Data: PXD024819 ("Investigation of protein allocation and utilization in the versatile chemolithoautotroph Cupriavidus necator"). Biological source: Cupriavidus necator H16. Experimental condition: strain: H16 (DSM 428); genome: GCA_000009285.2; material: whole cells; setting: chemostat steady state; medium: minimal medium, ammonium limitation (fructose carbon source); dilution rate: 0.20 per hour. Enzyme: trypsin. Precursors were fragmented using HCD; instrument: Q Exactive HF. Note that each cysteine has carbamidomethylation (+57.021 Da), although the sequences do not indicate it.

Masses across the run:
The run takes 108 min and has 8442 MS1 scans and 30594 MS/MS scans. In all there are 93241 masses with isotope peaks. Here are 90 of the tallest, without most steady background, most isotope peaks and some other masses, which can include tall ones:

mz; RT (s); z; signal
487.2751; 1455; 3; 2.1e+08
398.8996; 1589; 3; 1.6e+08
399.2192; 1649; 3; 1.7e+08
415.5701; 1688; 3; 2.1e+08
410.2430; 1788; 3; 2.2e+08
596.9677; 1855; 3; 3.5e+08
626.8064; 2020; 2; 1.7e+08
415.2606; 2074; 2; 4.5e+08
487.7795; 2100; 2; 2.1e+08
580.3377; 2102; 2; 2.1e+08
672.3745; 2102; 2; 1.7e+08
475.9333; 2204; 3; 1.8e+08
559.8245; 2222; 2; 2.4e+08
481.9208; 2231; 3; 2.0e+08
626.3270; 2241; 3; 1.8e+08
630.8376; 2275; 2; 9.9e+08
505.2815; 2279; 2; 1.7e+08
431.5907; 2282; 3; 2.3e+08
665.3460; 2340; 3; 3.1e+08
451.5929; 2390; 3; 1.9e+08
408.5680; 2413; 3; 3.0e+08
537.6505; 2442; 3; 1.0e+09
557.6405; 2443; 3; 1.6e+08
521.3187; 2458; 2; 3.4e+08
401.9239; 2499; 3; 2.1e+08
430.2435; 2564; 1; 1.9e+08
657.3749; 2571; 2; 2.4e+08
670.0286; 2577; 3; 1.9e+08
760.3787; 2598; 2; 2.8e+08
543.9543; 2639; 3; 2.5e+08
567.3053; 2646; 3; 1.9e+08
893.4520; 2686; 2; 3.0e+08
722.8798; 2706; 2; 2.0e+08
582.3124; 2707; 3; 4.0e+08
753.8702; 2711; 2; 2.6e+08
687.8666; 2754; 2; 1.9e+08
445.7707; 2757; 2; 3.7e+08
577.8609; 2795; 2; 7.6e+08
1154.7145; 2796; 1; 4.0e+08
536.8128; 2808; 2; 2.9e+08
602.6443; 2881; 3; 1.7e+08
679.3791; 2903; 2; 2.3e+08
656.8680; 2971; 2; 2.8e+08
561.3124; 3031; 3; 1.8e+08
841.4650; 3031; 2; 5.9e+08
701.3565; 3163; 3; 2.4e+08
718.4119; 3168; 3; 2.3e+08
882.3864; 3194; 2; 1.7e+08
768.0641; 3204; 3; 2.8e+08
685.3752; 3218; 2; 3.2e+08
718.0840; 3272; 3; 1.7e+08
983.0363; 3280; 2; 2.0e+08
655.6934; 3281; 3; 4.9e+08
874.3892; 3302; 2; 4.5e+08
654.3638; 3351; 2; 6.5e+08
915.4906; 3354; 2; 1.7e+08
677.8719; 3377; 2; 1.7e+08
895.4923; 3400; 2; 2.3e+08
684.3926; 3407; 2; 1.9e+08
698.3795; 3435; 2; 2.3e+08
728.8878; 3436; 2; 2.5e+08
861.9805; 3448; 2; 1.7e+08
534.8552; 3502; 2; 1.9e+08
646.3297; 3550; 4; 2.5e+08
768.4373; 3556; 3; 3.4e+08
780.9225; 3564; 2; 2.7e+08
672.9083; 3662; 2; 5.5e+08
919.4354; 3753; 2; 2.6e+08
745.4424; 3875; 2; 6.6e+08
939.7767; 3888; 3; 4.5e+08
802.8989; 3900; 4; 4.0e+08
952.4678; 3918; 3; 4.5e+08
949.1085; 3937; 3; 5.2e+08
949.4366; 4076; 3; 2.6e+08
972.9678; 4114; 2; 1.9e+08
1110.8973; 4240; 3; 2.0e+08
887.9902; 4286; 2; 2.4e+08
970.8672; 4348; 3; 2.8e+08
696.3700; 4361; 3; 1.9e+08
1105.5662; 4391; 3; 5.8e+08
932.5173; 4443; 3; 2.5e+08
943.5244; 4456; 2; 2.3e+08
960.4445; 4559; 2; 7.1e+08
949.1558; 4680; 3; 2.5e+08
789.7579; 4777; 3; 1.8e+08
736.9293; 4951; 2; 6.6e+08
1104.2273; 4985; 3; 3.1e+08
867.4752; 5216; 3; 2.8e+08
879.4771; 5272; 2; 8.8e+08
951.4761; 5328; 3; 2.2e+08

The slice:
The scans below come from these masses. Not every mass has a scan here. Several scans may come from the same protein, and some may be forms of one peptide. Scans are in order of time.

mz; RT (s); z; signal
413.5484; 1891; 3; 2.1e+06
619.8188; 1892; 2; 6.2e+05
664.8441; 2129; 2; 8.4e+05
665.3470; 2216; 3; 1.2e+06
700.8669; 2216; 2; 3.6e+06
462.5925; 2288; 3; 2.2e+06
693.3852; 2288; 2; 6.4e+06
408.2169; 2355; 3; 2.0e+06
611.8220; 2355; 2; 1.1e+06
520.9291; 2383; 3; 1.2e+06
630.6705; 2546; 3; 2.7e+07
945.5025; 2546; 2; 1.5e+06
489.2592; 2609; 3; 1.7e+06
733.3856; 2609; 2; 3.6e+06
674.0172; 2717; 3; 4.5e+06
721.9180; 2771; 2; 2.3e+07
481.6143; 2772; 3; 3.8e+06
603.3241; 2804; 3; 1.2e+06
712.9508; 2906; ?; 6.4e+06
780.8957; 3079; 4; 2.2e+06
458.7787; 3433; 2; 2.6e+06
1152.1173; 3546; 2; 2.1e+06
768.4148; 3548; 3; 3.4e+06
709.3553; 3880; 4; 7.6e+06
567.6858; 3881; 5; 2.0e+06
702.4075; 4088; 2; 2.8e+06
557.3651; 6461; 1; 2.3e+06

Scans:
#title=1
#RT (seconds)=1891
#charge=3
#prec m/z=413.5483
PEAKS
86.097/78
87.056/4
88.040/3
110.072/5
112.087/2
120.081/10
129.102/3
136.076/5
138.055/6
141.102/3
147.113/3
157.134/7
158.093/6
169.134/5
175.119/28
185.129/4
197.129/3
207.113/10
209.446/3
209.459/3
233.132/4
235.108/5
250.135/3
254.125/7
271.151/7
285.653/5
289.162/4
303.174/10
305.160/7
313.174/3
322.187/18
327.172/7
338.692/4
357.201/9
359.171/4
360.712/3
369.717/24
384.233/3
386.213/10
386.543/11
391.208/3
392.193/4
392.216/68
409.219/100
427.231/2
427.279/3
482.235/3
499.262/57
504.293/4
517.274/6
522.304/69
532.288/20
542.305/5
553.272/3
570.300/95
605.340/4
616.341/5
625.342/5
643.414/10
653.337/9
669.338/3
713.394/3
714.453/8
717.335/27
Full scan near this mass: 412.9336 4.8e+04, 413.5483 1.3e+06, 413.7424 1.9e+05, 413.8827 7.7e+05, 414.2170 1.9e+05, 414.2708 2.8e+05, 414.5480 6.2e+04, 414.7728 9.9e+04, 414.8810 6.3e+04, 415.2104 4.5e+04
Peak annotations: 175.119 y1 +R | 322.187 y2 +F | 409.219 y3 +S | 522.304 y4 +I | 669.338 y5 +M[Oxidation] | 271.151 b2 +NR | 384.233 b3 +L | 499.262 b4 +D | 250.135 b4 2+ | 570.300 b5 +A | 285.653 b5 2+ | 717.335 b6 +M[Oxidation] | 359.171 b6 2+ | 158.093 y1-NH3 | 305.160 y2-NH3 | 391.208 y3-H2O | 392.193 y3-NH3 | 504.293 y4-H2O | 605.340 y5-CH4SO | 254.125 b2-NH3 | 482.235 b4-NH3 | 553.272 b5-NH3 | 653.337 b6-CH4SO | 87.056 a1 | 542.305 a5 | 392.216 p-CH4SO 3+ | 207.113 int. SF-CO | 235.108 int. SF | 86.097 immonium L/I | 88.040 immonium D | 112.087 immonium R-NH3 | 120.081 immonium F
Best hit: NRLDAM[Oxidation]ISFR (confidence 99%)

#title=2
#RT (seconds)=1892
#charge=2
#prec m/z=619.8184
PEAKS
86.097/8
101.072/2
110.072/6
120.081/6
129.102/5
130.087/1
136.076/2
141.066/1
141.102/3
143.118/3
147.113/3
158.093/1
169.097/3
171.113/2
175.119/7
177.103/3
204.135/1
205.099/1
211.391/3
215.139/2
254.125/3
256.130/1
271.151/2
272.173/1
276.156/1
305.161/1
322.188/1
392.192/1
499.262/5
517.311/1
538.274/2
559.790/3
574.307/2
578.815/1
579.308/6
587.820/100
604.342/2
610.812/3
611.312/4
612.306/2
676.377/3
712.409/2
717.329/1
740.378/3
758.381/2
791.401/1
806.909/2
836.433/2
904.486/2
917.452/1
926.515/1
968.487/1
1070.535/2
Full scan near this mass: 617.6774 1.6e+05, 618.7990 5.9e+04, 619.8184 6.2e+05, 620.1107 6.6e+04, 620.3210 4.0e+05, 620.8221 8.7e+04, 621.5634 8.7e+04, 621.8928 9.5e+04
Same neutral mass as scan 1, in a different charge state and at about the same time. Shared peaks include scan 1's b2, b4, b6, y1 and y2.
Peak annotations: 175.119 y1 +R | 322.188 y2 +F | 740.378 y6 | 968.487 y8 +LD | 271.151 b2 +NR | 499.262 b4 +LD | 717.329 b6 +AM[Oxidation] | 917.452 b8 +IS | 158.093 y1-NH3 | 305.161 y2-NH3 | 392.192 y3-NH3 | 676.377 y6-CH4SO | 791.401 y7-CH4SO | 904.486 y8-CH4SO | 254.125 b2-NH3 | 587.820 p-CH4SO 2+ | 610.812 p-H2O 2+ | 611.312 p-NH3 2+ | 86.097 immonium L/I | 120.081 immonium F
Best hit: NRLDAM[Oxidation]ISFR (confidence 99%)

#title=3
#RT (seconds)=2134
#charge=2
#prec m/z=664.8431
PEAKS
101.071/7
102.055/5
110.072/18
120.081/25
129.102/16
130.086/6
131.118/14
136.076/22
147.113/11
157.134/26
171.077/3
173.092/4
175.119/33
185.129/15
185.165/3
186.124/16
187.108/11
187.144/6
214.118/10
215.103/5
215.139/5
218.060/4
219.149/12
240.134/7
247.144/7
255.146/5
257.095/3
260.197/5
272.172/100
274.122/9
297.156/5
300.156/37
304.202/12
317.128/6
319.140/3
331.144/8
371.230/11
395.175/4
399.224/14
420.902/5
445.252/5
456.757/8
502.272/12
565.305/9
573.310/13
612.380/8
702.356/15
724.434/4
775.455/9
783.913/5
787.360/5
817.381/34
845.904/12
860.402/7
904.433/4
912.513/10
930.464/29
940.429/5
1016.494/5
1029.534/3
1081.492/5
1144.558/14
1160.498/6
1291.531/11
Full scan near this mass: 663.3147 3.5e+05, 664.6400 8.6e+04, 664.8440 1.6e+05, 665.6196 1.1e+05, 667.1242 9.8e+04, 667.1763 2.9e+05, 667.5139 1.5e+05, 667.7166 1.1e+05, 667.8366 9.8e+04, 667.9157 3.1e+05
Peak annotations: 175.119 y1 +R | 445.252 y4 +AAQ | 502.272 y5 +G | 573.310 y6 +A | 702.356 y7 +E | 817.381 y8 +D | 930.464 y9 +I | 1029.534 y10 +V | 1144.558 y11 +D | 185.129 b2 +AI | 300.156 b3 +D | 399.224 b4 +V | 157.134 a2 | 371.230 a4 | 101.071 immonium Q | 102.055 immonium E
Best hit: AIDVIDEAGAAQR (confidence 99%)

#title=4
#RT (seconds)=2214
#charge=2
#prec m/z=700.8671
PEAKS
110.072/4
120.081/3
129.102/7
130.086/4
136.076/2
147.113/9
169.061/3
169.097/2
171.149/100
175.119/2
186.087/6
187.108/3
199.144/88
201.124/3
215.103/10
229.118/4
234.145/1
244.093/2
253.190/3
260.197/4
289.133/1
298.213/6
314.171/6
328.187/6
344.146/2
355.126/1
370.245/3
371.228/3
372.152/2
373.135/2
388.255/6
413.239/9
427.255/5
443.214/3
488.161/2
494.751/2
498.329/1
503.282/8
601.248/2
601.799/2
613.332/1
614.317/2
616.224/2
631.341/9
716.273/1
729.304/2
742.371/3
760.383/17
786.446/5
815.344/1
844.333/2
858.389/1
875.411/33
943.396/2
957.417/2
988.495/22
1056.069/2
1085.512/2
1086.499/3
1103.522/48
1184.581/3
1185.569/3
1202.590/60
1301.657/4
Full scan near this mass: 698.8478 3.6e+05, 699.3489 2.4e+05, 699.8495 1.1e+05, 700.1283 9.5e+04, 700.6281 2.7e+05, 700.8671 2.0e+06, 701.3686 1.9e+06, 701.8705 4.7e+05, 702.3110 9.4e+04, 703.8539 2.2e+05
Peak annotations: 147.113 y1 +K | 260.197 y2 +I | 388.255 y3 +Q | 503.282 y4 +D | 631.341 y5 +Q | 760.383 y6 +E | 875.411 y7 +D | 988.495 y8 +L | 494.751 y8 2+ | 1103.522 y9 +D | 1202.590 y10 +V | 601.799 y10 2+ | 1301.657 y11 +V | 199.144 b2 +VV | 298.213 b3 +V | 413.239 b4 +D | 129.102 y1-H2O | 130.086 y1-NH3 | 370.245 y3-H2O | 371.228 y3-NH3 | 613.332 y5-H2O | 614.317 y5-NH3 | 742.371 y6-H2O | 858.389 y7-NH3 | 1085.512 y9-H2O | 1086.499 y9-NH3 | 1184.581 y10-H2O | 1185.569 y10-NH3 | 171.149 a2 | 187.108 int. VD-CO | 201.124 int. DL-CO | 215.103 int. VD | 229.118 int. DL | 244.093 int. QD | 314.171 int. VVD | 328.187 int. VDL | 344.146 int. DLD | 355.126 int. DEQ-H2O | 372.152 int. QDQ | 373.135 int. DEQ | 427.255 int. VVDL | 443.214 int. VDLD | 488.161 int. DEQD
Best hit: VVVDLDEQDQIK (confidence 99%)

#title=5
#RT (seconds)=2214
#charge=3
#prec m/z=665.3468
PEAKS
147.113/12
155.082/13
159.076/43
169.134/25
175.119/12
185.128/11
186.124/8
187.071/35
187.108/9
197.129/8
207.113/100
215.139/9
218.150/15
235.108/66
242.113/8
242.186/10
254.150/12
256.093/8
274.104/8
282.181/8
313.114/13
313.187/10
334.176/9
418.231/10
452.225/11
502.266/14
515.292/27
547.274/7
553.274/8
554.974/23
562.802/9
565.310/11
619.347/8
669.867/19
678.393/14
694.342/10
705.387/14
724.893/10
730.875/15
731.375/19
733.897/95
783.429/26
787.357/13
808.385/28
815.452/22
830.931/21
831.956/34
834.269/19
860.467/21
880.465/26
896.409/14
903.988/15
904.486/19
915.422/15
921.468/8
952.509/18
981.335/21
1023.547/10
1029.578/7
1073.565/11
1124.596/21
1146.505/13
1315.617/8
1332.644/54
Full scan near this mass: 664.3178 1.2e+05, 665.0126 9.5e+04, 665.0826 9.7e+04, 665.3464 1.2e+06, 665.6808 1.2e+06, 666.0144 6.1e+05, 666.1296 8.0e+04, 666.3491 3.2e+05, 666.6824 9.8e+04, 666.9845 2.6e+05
Peak annotations: 147.113 y1 +K | 218.150 y2 +A | 418.231 y4 +AE | 547.274 y5 +E | 694.342 y6 +F | 808.385 y7 +N | 921.468 y8 +I | 1332.644 y12 | 730.875 y13 2+ +K | 830.931 y15 2+ +SL | 880.465 y16 2+ +V | 235.108 b2 +AY | 334.176 b3 +V | 1073.565 b10 | 1315.617 y12-NH3 | 207.113 a2 | 731.375 y13 2+ isotope
Best hit: AYVSLKPGQEINFEAEAK (confidence 99%)
Further peaks fit a co-eluting peptide: DASGPVGATITAHHLLYNR (3+, m/z 665.01): 175.119 y1 | 187.071 b2 | 274.104 b3 | 452.225 y3 | 565.310 y4 | 678.393 y5 | 815.452 y6 | 952.509 y7 | 1023.547 y8 | 1124.596 y9

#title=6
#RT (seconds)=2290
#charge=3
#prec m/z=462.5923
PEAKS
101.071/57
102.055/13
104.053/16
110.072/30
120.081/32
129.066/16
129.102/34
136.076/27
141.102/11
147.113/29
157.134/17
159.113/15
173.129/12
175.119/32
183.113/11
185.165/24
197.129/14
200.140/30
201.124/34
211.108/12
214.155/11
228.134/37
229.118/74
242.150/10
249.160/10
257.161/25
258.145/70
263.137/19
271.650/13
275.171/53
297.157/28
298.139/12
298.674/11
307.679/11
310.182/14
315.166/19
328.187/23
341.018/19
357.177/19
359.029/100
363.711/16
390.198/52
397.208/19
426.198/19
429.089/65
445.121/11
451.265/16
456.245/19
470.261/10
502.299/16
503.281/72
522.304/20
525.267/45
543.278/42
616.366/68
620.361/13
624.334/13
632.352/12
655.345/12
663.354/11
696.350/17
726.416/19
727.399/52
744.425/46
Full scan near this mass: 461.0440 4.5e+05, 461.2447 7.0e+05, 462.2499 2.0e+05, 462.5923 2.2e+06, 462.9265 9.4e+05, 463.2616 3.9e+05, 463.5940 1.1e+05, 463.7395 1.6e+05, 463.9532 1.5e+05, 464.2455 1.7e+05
Peak annotations: 147.113 y1 +K | 275.171 y2 +Q | 390.198 y3 +N[Deamidated] | 503.281 y4 +L | 616.366 y5 +I | 744.425 y6 +Q | 229.118 b2 +VE | 328.187 b3 +V | 456.245 b4 +Q | 543.278 b5 +S | 129.102 y1-H2O | 257.161 y2-H2O | 258.145 y2-NH3 | 727.399 y6-NH3 | 211.108 b2-H2O | 525.267 b5-H2O | 624.334 b6-H2O | 201.124 a2 | 200.140 int. VQ-CO | 214.155 int. QI-CO | 228.134 int. VQ | 242.150 int. QI | 297.157 int. VQS-H2O | 315.166 int. VQS | 357.177 int. EVQ | 470.261 int. QILN[Deamidated] | 101.071 immonium Q | 102.055 immonium E
Best hit: VEVQSVQILN[Deamidated]QK (confidence 99%)

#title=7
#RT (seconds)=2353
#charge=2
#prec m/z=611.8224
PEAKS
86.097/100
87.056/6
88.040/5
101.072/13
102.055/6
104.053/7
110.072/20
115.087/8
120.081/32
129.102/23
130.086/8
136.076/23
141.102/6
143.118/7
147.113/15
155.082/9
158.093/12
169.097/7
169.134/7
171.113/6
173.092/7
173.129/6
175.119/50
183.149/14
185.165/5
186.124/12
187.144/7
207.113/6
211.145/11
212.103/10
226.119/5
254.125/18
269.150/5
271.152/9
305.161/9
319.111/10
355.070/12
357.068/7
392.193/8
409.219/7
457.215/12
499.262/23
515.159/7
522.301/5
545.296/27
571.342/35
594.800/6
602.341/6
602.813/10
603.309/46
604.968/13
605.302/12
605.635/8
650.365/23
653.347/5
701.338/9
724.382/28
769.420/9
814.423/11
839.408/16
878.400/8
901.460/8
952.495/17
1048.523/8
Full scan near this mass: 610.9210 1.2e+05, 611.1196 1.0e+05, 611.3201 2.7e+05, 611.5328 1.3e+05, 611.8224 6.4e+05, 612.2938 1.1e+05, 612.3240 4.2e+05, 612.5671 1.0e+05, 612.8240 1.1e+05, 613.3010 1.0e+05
Relative to scan 2, the neutral mass is about 15.99 Da lighter. Shared peaks include that scan's b2, b4 and y1. Shifted by that mass: scan 2's b6 to 701.338, b8 to 901.460, y6 to 724.382, y8 to 952.495.
Peak annotations: 175.119 y1 +R | 409.219 y3 +SF | 522.301 y4 +I | 653.347 y5 +M | 724.382 y6 +A | 839.408 y7 +D | 952.495 y8 +L | 271.152 b2 +NR | 499.262 b4 +LD | 701.338 b6 +AM | 814.423 b7 +I | 901.460 b8 +S | 1048.523 b9 +F | 158.093 y1-NH3 | 305.161 y2-NH3 | 392.193 y3-NH3 | 254.125 b2-NH3 | 87.056 a1 | 602.813 p-H2O 2+ | 603.309 p-NH3 2+ | 86.097 immonium L/I | 88.040 immonium D | 104.053 immonium M | 120.081 immonium F
Best hit: NRLDAMISFR (confidence 99%)

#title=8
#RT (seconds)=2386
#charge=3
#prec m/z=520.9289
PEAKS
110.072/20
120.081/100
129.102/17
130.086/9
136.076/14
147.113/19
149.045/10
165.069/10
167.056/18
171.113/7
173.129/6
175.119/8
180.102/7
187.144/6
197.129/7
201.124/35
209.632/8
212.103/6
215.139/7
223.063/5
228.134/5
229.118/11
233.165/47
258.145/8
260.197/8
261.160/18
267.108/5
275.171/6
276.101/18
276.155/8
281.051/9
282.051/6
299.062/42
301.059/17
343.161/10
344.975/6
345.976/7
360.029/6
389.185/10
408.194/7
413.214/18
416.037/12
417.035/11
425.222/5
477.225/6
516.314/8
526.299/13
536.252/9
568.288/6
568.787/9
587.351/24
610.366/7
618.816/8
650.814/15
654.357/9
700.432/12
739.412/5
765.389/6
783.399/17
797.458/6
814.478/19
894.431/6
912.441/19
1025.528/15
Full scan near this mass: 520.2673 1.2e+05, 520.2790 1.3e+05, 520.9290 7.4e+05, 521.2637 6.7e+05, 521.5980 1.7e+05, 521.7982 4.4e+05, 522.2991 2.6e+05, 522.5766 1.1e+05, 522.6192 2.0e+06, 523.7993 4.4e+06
Peak annotations: 147.113 y1 +K | 276.155 y2 +E | 413.214 y3 +H | 526.299 y4 +L | 654.357 y5 +Q | 783.399 y6 +E | 912.441 y7 +E | 1025.528 y8 +L | 650.814 y10 2+ +M[Oxidation]Q | 261.160 b2 +FL | 408.194 b3 +M[Oxidation] | 536.252 b4 +Q | 129.102 y1-H2O | 130.086 y1-NH3 | 258.145 y2-H2O | 765.389 y6-H2O | 894.431 y7-H2O | 568.288 y9-H2O 2+ | 568.787 y9-NH3 2+ | 618.816 y10-CH4SO 2+ | 233.165 a2 | 267.108 int. HE | 276.101 int. M[Oxidation]Q | 389.185 int. LM[Oxidation]Q | 110.072 immonium H | 120.081 immonium F
Best hit: FLM[Oxidation]QLEEQLHEK (confidence 99%)

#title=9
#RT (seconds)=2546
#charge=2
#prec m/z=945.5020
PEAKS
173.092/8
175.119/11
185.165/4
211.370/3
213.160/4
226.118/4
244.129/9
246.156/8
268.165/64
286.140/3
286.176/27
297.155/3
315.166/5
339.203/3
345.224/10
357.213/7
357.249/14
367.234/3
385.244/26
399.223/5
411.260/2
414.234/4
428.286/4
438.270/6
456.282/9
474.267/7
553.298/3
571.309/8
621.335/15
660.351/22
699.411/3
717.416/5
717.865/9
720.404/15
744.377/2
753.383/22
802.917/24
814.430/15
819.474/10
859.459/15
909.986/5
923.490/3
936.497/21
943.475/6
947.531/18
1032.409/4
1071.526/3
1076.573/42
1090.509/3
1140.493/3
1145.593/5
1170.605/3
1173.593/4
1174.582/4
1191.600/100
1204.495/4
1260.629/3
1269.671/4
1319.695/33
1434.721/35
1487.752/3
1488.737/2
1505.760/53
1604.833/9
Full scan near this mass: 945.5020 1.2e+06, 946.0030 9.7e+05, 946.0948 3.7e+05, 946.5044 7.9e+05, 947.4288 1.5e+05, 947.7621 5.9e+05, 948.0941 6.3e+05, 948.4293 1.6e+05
Peak annotations: 175.119 y1 +R | 246.156 y2 +A | 345.224 y3 +V | 474.267 y4 +E | 621.335 y5 +F | 720.404 y6 +V | 819.474 y7 +V | 947.531 y8 +Q | 1076.573 y9 +E | 1191.600 y10 +N[Deamidated] | 1319.695 y11 +K | 660.351 y11 2+ | 1434.721 y12 +D | 717.865 y12 2+ | 1505.760 y13 +A | 753.383 y13 2+ | 1604.833 y14 +V | 802.917 y14 2+ | 859.459 y15 2+ +L | 909.986 y16 2+ +T | 173.092 b2 +AT | 286.176 b3 +L | 385.244 b4 +V | 456.282 b5 +A | 571.309 b6 +D | 814.430 b8 +KN[Deamidated] | 943.475 b9 +E | 1071.526 b10 +Q | 1170.605 b11 +V | 1269.671 b12 +V | 1173.593 y10-H2O | 1174.582 y10-NH3 | 1487.752 y13-H2O | 1488.737 y13-NH3 | 744.377 y13-H2O 2+ | 268.165 b3-H2O | 367.234 b4-H2O | 438.270 b5-H2O | 553.298 b6-H2O | 357.249 a4 | 428.286 a5 | 936.497 p-H2O 2+ | 185.165 int. LV-CO | 213.160 int. LV | 244.129 int. DK | 286.140 int. VAD | 315.166 int. ADK | 399.223 int. LVAD | 414.234 int. VADK
Best hit: ATLVADKN[Deamidated]EQVVFEVAR (confidence 99%)

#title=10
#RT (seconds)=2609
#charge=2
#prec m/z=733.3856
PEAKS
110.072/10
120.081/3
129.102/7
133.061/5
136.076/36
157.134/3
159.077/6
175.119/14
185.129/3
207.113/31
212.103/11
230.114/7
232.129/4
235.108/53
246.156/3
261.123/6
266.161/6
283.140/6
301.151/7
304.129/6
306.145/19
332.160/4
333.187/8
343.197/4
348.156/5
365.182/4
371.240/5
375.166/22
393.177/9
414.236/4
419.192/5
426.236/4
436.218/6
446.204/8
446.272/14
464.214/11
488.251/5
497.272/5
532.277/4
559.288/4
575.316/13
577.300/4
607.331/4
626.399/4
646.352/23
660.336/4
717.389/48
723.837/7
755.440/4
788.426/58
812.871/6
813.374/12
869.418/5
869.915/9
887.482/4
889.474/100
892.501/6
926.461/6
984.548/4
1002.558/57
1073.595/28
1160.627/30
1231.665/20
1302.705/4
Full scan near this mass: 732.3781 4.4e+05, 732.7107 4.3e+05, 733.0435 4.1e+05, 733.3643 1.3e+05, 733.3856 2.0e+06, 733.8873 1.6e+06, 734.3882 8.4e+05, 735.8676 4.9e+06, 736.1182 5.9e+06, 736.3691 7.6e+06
Peak annotations: 175.119 y1 +R | 246.156 y2 +A | 333.187 y3 +S | 446.272 y4 +L | 575.316 y5 +E | 646.352 y6 +A | 717.389 y7 +A | 788.426 y8 +A | 889.474 y9 +T | 1002.558 y10 +L | 1073.595 y11 +A | 1160.627 y12 +S | 1231.665 y13 +A | 1302.705 y14 +A | 235.108 b2 +YA | 306.145 b3 +A | 393.177 b4 +S | 464.214 b5 +A | 577.300 b6 +L | 984.548 y10-H2O | 607.331 y13-H2O 2+ | 375.166 b4-H2O | 446.204 b5-H2O | 559.288 b6-H2O | 660.336 b7-H2O | 207.113 a2 | 365.182 a4 | 436.218 a5 | 157.134 int. AL-CO | 159.077 int. AS | 185.129 int. AL | 212.103 int. AAS-H2O | 230.114 int. AAS | 301.151 int. AASA | 343.197 int. ASAL | 136.076 immonium Y
Best hit: YAASALTAAAELSAR (confidence 99%)

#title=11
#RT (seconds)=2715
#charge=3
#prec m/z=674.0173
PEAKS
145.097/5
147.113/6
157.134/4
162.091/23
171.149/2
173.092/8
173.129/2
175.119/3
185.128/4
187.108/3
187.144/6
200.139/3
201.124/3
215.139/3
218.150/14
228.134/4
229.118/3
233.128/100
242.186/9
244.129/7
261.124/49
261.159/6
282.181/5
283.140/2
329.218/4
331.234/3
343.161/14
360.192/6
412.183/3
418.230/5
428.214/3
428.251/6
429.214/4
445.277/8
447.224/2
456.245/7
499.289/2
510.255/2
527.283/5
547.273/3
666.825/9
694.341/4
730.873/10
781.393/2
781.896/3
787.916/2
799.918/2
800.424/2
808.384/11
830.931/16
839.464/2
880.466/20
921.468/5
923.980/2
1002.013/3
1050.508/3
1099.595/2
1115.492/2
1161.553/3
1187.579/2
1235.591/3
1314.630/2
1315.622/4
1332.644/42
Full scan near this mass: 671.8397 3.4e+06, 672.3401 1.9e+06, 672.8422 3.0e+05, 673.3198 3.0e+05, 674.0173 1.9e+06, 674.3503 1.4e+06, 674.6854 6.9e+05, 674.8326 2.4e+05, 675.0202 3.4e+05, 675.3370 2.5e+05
Compared with scan 5, this peptide measures about 26.01 Da heavier. Recurring here: scan 5's y5, y6, y7, y8, y12, y13 2+, y15 2+ and y16 2+. Shifted by that mass: that scan's b2 to 261.124, b3 to 360.192.
Peak annotations: 147.113 y1 +K | 218.150 y2 +A | 418.230 y4 +AE | 547.273 y5 +E | 694.341 y6 +F | 808.384 y7 +N | 921.468 y8 +I | 1050.508 y9 +E | 1235.591 y11 +GQ | 1332.644 y12 +P | 666.825 y12 2+ | 730.873 y13 2+ +K | 830.931 y15 2+ +SL | 880.466 y16 2+ +V | 261.124 b2 +[Delta:H(2)C(2)]-AY | 360.192 b3 +V | 447.224 b4 +S | 200.139 y2-H2O | 201.124 y2-NH3 | 1161.553 y10-NH3 | 1314.630 y12-H2O | 1315.622 y12-NH3 | 429.214 b4-H2O | 233.128 a2 | 187.108 int. VS | 228.134 int. IN | 242.186 int. LK | 283.140 int. PGQ | 329.218 int. SLK | 412.183 int. PGQE | 428.214 int. GQEI
Best hit: [Delta:H(2)C(2)]-AYVSLKPGQEINFEAEAK (confidence 85%); or something unlisted (confidence 15%)

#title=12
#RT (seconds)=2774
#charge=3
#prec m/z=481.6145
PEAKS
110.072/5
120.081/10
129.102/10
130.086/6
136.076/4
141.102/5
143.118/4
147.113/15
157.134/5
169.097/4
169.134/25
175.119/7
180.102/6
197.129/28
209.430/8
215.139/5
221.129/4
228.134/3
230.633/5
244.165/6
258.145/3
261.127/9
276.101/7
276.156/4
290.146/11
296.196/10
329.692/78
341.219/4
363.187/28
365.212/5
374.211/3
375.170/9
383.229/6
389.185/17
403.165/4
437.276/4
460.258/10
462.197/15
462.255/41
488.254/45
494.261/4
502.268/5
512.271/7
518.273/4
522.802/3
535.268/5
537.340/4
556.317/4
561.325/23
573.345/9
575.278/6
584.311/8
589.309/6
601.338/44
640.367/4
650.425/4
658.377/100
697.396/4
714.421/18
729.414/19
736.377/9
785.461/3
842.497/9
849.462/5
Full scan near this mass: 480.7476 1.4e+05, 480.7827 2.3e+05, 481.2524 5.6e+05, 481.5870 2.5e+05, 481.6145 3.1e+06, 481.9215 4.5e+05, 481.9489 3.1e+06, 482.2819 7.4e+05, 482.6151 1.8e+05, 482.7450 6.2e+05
Peak annotations: 147.113 y1 +K | 276.156 y2 +E | 363.187 y3 +S | 462.255 y4 +V | 561.325 y5 +V | 658.377 y6 +P | 329.692 y6 2+ | 729.414 y7 +A | 365.212 y7 2+ | 842.497 y8 +L | 261.127 b2 +LM[Oxidation] | 389.185 b3 +Q | 488.254 b4 +V | 601.338 b5 +L | 714.421 b6 +L | 785.461 b7 +A | 129.102 y1-H2O | 130.086 y1-NH3 | 258.145 y2-H2O | 640.367 y6-H2O | 197.129 b2-CH4SO | 537.340 b5-CH4SO | 584.311 b5-NH3 | 650.425 b6-CH4SO | 697.396 b6-NH3 | 460.258 a4 | 573.345 a5 | 141.102 int. AP-CO | 169.097 int. AP | 228.134 int. QV | 276.101 int. M[Oxidation]Q | 296.196 int. PVV | 341.219 int. QVL | 375.170 int. M[Oxidation]QV | 383.229 int. PVVS | 512.271 int. PVVSE
Best hit: LM[Oxidation]QVLLAPVVSEK (confidence 99%)

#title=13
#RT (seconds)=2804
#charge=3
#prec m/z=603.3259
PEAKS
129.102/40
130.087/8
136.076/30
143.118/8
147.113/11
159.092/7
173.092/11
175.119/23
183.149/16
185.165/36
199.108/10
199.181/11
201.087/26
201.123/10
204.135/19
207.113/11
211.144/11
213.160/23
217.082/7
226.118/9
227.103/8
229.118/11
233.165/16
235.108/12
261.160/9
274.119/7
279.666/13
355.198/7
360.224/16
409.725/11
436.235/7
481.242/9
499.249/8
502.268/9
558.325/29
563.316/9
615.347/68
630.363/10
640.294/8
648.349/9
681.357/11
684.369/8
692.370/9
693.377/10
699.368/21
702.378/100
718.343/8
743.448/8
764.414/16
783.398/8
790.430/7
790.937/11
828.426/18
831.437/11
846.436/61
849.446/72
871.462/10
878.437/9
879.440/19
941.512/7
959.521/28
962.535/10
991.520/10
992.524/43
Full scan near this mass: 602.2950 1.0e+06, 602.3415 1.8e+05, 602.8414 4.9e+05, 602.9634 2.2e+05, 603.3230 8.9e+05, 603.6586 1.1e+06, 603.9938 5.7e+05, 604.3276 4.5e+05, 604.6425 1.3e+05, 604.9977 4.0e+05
Peak annotations: 147.113 y1 +K | 204.135 y2 +G | 360.224 y4 +GV | 558.325 y6 +PT | 279.666 y6 2+ | 615.347 y7 +G | 702.378 y8 +S | 849.446 y9 +F | 962.535 y10 +L | 217.082 b2 +TD | 173.092 b3 2+ +K | 699.368 b7 | 846.436 b8 +F | 959.521 b9 +L | 831.437 b17 2+ | 129.102 y1-H2O | 130.087 y1-NH3 | 684.369 y8-H2O | 681.357 b7-H2O | 828.426 b8-H2O | 941.512 b9-H2O | 183.149 int. PI-CO | 199.108 int. PT | 207.113 int. SF-CO | 211.144 int. PI | 233.165 int. FL-CO | 235.108 int. SF | 261.160 int. FL | 355.198 int. PIGS | 502.268 int. PIGSF
Best hit: TDKPIGSFLFSGPTGVGK (confidence 99%)

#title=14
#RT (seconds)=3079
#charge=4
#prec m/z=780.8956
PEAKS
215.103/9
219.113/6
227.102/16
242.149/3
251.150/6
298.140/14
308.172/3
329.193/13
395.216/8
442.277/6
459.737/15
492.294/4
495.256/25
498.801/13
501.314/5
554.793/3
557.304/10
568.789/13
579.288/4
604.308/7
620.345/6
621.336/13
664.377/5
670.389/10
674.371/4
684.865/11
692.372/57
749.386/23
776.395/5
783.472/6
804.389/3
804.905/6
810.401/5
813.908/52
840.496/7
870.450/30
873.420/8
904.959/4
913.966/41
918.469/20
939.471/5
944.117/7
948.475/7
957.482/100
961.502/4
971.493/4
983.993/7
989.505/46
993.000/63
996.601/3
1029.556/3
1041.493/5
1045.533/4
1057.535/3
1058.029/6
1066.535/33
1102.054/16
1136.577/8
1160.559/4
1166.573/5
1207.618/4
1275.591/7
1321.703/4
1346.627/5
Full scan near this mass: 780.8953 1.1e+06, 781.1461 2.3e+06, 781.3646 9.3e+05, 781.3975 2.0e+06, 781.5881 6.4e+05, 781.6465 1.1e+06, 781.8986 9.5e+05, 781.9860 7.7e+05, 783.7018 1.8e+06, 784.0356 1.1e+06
Peak annotations: 501.314 y5 | 840.496 y8 +PLE | 996.601 y9 +R | 498.801 y9 2+ | 620.345 y11 2+ +QD | 684.865 y12 2+ +E | 749.386 y13 2+ +E | 813.908 y14 2+ +E | 870.450 y15 2+ +L | 913.966 y16 2+ +S | 957.482 y17 2+ +S | 993.000 y18 2+ +A | 1066.535 y19 2+ +F | 1102.054 y20 2+ +A | 1166.573 y21 2+ +E | 810.401 y22 3+ +P | 251.150 b2 +LH | 308.172 b3 +G | 492.294 b5 +LA | 621.336 b6 +E | 692.372 b7 +A | 395.216 b8 2+ +P | 918.469 b9 +E | 459.737 b9 2+ | 989.505 b10 +A | 495.256 b10 2+ | 1136.577 b11 +F | 568.789 b11 2+ | 1207.618 b12 +A | 604.308 b12 2+ | 804.905 y14-H2O 2+ | 904.959 y16-H2O 2+ | 948.475 y17-H2O 2+ | 983.993 y18-H2O 2+ | 1057.535 y19-H2O 2+ | 1058.029 y19-NH3 2+ | 971.493 b10-H2O | 664.377 a7 | 776.395 p-H2O 4+ | 219.113 int. AF | 227.102 int. PE | 242.149 int. GLA | 298.140 int. EAP
Best hit: LHGLAEAPEAFASSLEEEQDRPLEVVAGR (confidence 99%)

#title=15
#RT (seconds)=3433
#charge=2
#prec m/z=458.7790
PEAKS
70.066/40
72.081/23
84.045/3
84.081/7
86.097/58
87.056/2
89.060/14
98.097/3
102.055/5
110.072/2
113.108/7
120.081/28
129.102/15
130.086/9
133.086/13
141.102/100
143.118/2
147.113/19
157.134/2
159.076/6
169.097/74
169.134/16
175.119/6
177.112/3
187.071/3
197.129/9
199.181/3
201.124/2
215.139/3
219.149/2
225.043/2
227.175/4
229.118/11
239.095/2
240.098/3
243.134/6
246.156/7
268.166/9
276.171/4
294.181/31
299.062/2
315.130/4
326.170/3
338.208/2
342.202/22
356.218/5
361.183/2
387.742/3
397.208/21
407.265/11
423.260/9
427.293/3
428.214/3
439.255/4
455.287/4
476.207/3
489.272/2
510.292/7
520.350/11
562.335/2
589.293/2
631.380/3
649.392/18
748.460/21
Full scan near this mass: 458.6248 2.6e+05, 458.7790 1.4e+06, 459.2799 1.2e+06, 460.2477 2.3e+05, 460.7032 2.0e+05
Peak annotations: 147.113 y1 +K | 294.181 y2 +F | 407.265 y3 +L | 520.350 y4 +L | 649.392 y5 +E | 748.460 y6 +V | 169.097 b2 +[Delta:H(2)C(2)]-AA | 268.166 b3 +V | 397.208 b4 +E | 510.292 b5 +L | 129.102 y1-H2O | 130.086 y1-NH3 | 276.171 y2-H2O | 631.380 y5-H2O | 70.066 a1 | 141.102 a2 | 199.181 int. LL-CO | 201.124 int. VE-CO | 215.139 int. EL-CO | 227.175 int. LL | 229.118 int. VE | 243.134 int. EL | 338.208 int. ELL-H2O | 342.202 int. VEL | 356.218 int. ELL | 455.287 int. VELL | 72.081 immonium V | 84.045 immonium E-H2O | 84.081 immonium K-NH3 | 86.097 immonium L/I | 102.055 immonium E | 120.081 immonium F
Best hit: [Delta:H(2)C(2)]-AAVELLFK (confidence 85%); or something unlisted (confidence 15%)

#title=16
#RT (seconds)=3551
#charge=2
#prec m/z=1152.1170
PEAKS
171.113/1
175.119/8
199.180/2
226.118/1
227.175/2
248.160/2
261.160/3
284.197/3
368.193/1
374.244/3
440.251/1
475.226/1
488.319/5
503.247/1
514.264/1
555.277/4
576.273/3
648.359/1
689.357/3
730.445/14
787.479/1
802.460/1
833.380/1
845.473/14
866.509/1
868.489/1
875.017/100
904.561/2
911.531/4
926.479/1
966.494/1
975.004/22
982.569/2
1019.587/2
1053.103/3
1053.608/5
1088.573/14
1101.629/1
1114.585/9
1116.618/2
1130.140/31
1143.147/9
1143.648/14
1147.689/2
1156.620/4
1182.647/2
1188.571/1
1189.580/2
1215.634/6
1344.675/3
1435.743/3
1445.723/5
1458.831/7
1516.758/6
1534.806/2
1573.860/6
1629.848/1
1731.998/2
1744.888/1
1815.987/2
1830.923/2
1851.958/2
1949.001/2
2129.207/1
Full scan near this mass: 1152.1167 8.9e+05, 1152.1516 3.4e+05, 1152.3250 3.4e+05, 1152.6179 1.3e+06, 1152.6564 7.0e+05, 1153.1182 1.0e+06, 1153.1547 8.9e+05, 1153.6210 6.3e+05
Peak annotations: 248.160 y2 +TK | 648.359 y6 | 1116.618 y11 | 1435.743 y14 +GFD | 1534.806 y15 +V | 1851.958 y18 +PGY | 926.479 y18 2+ | 1949.001 y19 +P | 975.004 y19 2+ | 227.175 b2 +LI | 284.197 b3 +G | 868.489 b9 | 966.494 y19-NH3 2+ | 199.180 a2
Best hit: LIGAPPGYVGFDQGGLLTEAVTK (confidence 90%)
Further peaks fit a co-eluting peptide: FLIVSNLATETPQSIITGNER (2+, m/z 1152.12): 175.119 y1 | 261.160 b2 | 374.244 b3 | 475.226 y4 | 576.273 y5 | 689.357 y6 | 1114.585 y10 | 1215.634 y11 | 1344.675 y12 | 1445.723 y13 | 1516.758 y14 | 1629.848 y15 | 1830.923 y17

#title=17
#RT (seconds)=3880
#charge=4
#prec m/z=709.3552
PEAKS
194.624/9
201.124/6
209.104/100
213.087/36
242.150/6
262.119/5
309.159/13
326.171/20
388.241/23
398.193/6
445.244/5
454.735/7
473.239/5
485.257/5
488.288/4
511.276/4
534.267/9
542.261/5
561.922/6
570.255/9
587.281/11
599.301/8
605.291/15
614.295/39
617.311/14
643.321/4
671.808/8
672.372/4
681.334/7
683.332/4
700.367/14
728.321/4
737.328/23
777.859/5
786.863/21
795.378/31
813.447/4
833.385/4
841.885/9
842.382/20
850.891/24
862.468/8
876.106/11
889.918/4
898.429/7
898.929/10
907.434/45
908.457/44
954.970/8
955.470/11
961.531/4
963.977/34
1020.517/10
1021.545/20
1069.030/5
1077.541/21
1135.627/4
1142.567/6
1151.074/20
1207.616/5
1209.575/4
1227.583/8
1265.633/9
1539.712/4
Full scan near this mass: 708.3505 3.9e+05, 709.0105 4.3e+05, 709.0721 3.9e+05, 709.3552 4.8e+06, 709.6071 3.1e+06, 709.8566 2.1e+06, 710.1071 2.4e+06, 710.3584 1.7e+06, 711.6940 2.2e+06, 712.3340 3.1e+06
Peak annotations: 388.241 y3 +GRR | 194.624 y3 2+ | 617.311 y5 +NN[Deamidated] | 309.159 y5 2+ | 833.385 y7 +TD | 1227.583 y11 | 614.295 y11 2+ | 671.808 y12 2+ +D | 737.328 y13 2+ +M | 786.863 y14 2+ +V | 850.891 y15 2+ +Q | 907.434 y16 2+ +L | 605.291 y16 3+ | 963.977 y17 2+ +L | 1020.517 y18 2+ +I | 1077.541 y19 2+ +N | 1151.074 y20 2+ +F | 1207.616 y21 2+ +I | 876.106 y23 3+ +PD | 209.104 b2 +AH | 534.267 b5 +PDI | 681.334 b6 +F | 795.378 b7 +N | 398.193 b7 2+ | 908.457 b8 +I | 454.735 b8 2+ | 1021.545 b9 +L | 511.276 b9 2+ | 485.257 y4-H2O | 1209.575 y11-H2O | 728.321 y13-H2O 2+ | 777.859 y14-H2O 2+ | 841.885 y15-H2O 2+ | 842.382 y15-NH3 2+ | 898.429 y16-H2O 2+ | 954.970 y17-H2O 2+ | 955.470 y17-NH3 2+ | 1069.030 y19-NH3 2+ | 1142.567 y20-NH3 2+ | 672.372 b12-H2O 2+ | 201.124 int. SL | 213.087 int. PD | 242.150 int. LQ | 262.119 int. FN | 326.171 int. PDI | 473.239 int. PDIF | 488.288 int. IFNI | 587.281 int. PDIFN | 700.367 int. PDIFNI | 898.929 y16-H2O 2+ isotope
Best hit: AHPDIFNILLQVMDHGSLTDNN[Deamidated]GRR (confidence 95%)

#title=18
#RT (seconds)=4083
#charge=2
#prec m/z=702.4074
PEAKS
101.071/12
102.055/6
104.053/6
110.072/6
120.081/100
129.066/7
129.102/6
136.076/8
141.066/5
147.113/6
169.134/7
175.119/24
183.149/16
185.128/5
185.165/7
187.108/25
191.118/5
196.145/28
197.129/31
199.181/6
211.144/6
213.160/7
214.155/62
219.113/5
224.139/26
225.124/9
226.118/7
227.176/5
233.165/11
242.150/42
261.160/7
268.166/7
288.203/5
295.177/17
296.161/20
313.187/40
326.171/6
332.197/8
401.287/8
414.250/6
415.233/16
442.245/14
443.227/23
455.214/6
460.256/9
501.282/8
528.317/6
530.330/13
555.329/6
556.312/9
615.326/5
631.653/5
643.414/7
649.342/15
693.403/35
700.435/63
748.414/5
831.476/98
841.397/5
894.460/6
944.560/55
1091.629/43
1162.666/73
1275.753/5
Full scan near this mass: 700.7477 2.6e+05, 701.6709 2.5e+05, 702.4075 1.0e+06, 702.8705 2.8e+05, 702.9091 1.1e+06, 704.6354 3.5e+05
Peak annotations: 175.119 y1 +R | 288.203 y2 +L | 401.287 y3 +L | 530.330 y4 +E | 643.414 y5 +I | 700.435 y6 +G | 831.476 y7 +M | 944.560 y8 +I | 1091.629 y9 +F | 1162.666 y10 +A | 1275.753 y11 +L | 242.150 b2 +QL | 313.187 b3 +A | 460.256 b4 +F | 224.139 b2-H2O | 225.124 b2-NH3 | 295.177 b3-H2O | 296.161 b3-NH3 | 442.245 b4-H2O | 443.227 b4-NH3 | 555.329 b5-H2O | 556.312 b5-NH3 | 101.071 a1 | 214.155 a2 | 693.403 p-H2O 2+ | 185.128 int. LA | 191.118 int. AF-CO | 199.181 int. LL-CO | 219.113 int. AF | 227.176 int. LL | 233.165 int. FI-CO | 261.160 int. FI | 332.197 int. LAF | 102.055 immonium E | 104.053 immonium M | 120.081 immonium F
Best hit: QLAFIMGIELLR (confidence 99%)

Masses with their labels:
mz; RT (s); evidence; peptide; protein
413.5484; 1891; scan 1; NRLDAM[Oxidation]ISFR; clpA
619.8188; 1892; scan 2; NRLDAM[Oxidation]ISFR; clpA
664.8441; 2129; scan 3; AIDVIDEAGAAQR; clpA
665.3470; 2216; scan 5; AYVSLKPGQEINFEAEAK; rplW
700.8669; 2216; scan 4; VVVDLDEQDQIK; clpA
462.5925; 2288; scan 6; VEVQSVQILN[Deamidated]QK; rplW
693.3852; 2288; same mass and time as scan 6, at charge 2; VEVQSVQILN[Deamidated]QK; rplW
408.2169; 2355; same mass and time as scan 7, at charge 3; NRLDAMISFR; clpA
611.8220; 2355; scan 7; NRLDAMISFR; clpA
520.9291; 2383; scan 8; FLM[Oxidation]QLEEQLHEK; clpA
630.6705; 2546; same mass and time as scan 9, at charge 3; ATLVADKN[Deamidated]EQVVFEVAR; rplW
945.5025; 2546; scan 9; ATLVADKN[Deamidated]EQVVFEVAR; rplW
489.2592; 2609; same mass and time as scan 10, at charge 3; YAASALTAAAELSAR; clpA
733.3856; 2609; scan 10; YAASALTAAAELSAR; clpA
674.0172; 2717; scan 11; [Delta:H(2)C(2)]-AYVSLKPGQEINFEAEAK; rplW
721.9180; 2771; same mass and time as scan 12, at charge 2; LM[Oxidation]QVLLAPVVSEK; rplW
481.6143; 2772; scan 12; LM[Oxidation]QVLLAPVVSEK; rplW
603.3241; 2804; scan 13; TDKPIGSFLFSGPTGVGK; clpA
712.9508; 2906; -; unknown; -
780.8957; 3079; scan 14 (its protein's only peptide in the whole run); LHGLAEAPEAFASSLEEEQDRPLEVVAGR; Acetyltransferase (Q0K753) (rests on one peptide)
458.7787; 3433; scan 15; [Delta:H(2)C(2)]-AAVELLFK; rplW
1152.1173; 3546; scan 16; LIGAPPGYVGFDQGGLLTEAVTK; clpA
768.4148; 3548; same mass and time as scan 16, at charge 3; LIGAPPGYVGFDQGGLLTEAVTK; clpA
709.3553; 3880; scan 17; AHPDIFNILLQVMDHGSLTDNN[Deamidated]GRR; clpA
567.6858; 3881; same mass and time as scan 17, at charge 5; AHPDIFNILLQVMDHGSLTDNN[Deamidated]GRR; clpA
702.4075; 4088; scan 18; QLAFIMGIELLR; clpA
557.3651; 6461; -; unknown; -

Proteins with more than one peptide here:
- Scans 1, 2, 3, 4, 7, 8, 10, 13, 16, 17 and 18: 9 peptides of ATP-dependent Clp protease ATP-binding subunit ClpA (clpA, Q0K794). These scans cover residues 374-388, 399-411, 485-502, 508-519, 534-556, 570-594, 643-652, 666-677 and 732-743 of its 764 residues.
- Scans 5, 6, 9, 11, 12 and 15: 5 peptides of Large ribosomal subunit protein uL23 (rplW, Q0K621). These scans cover residues 11-40, 49-68 and 87-104 of its 104 residues.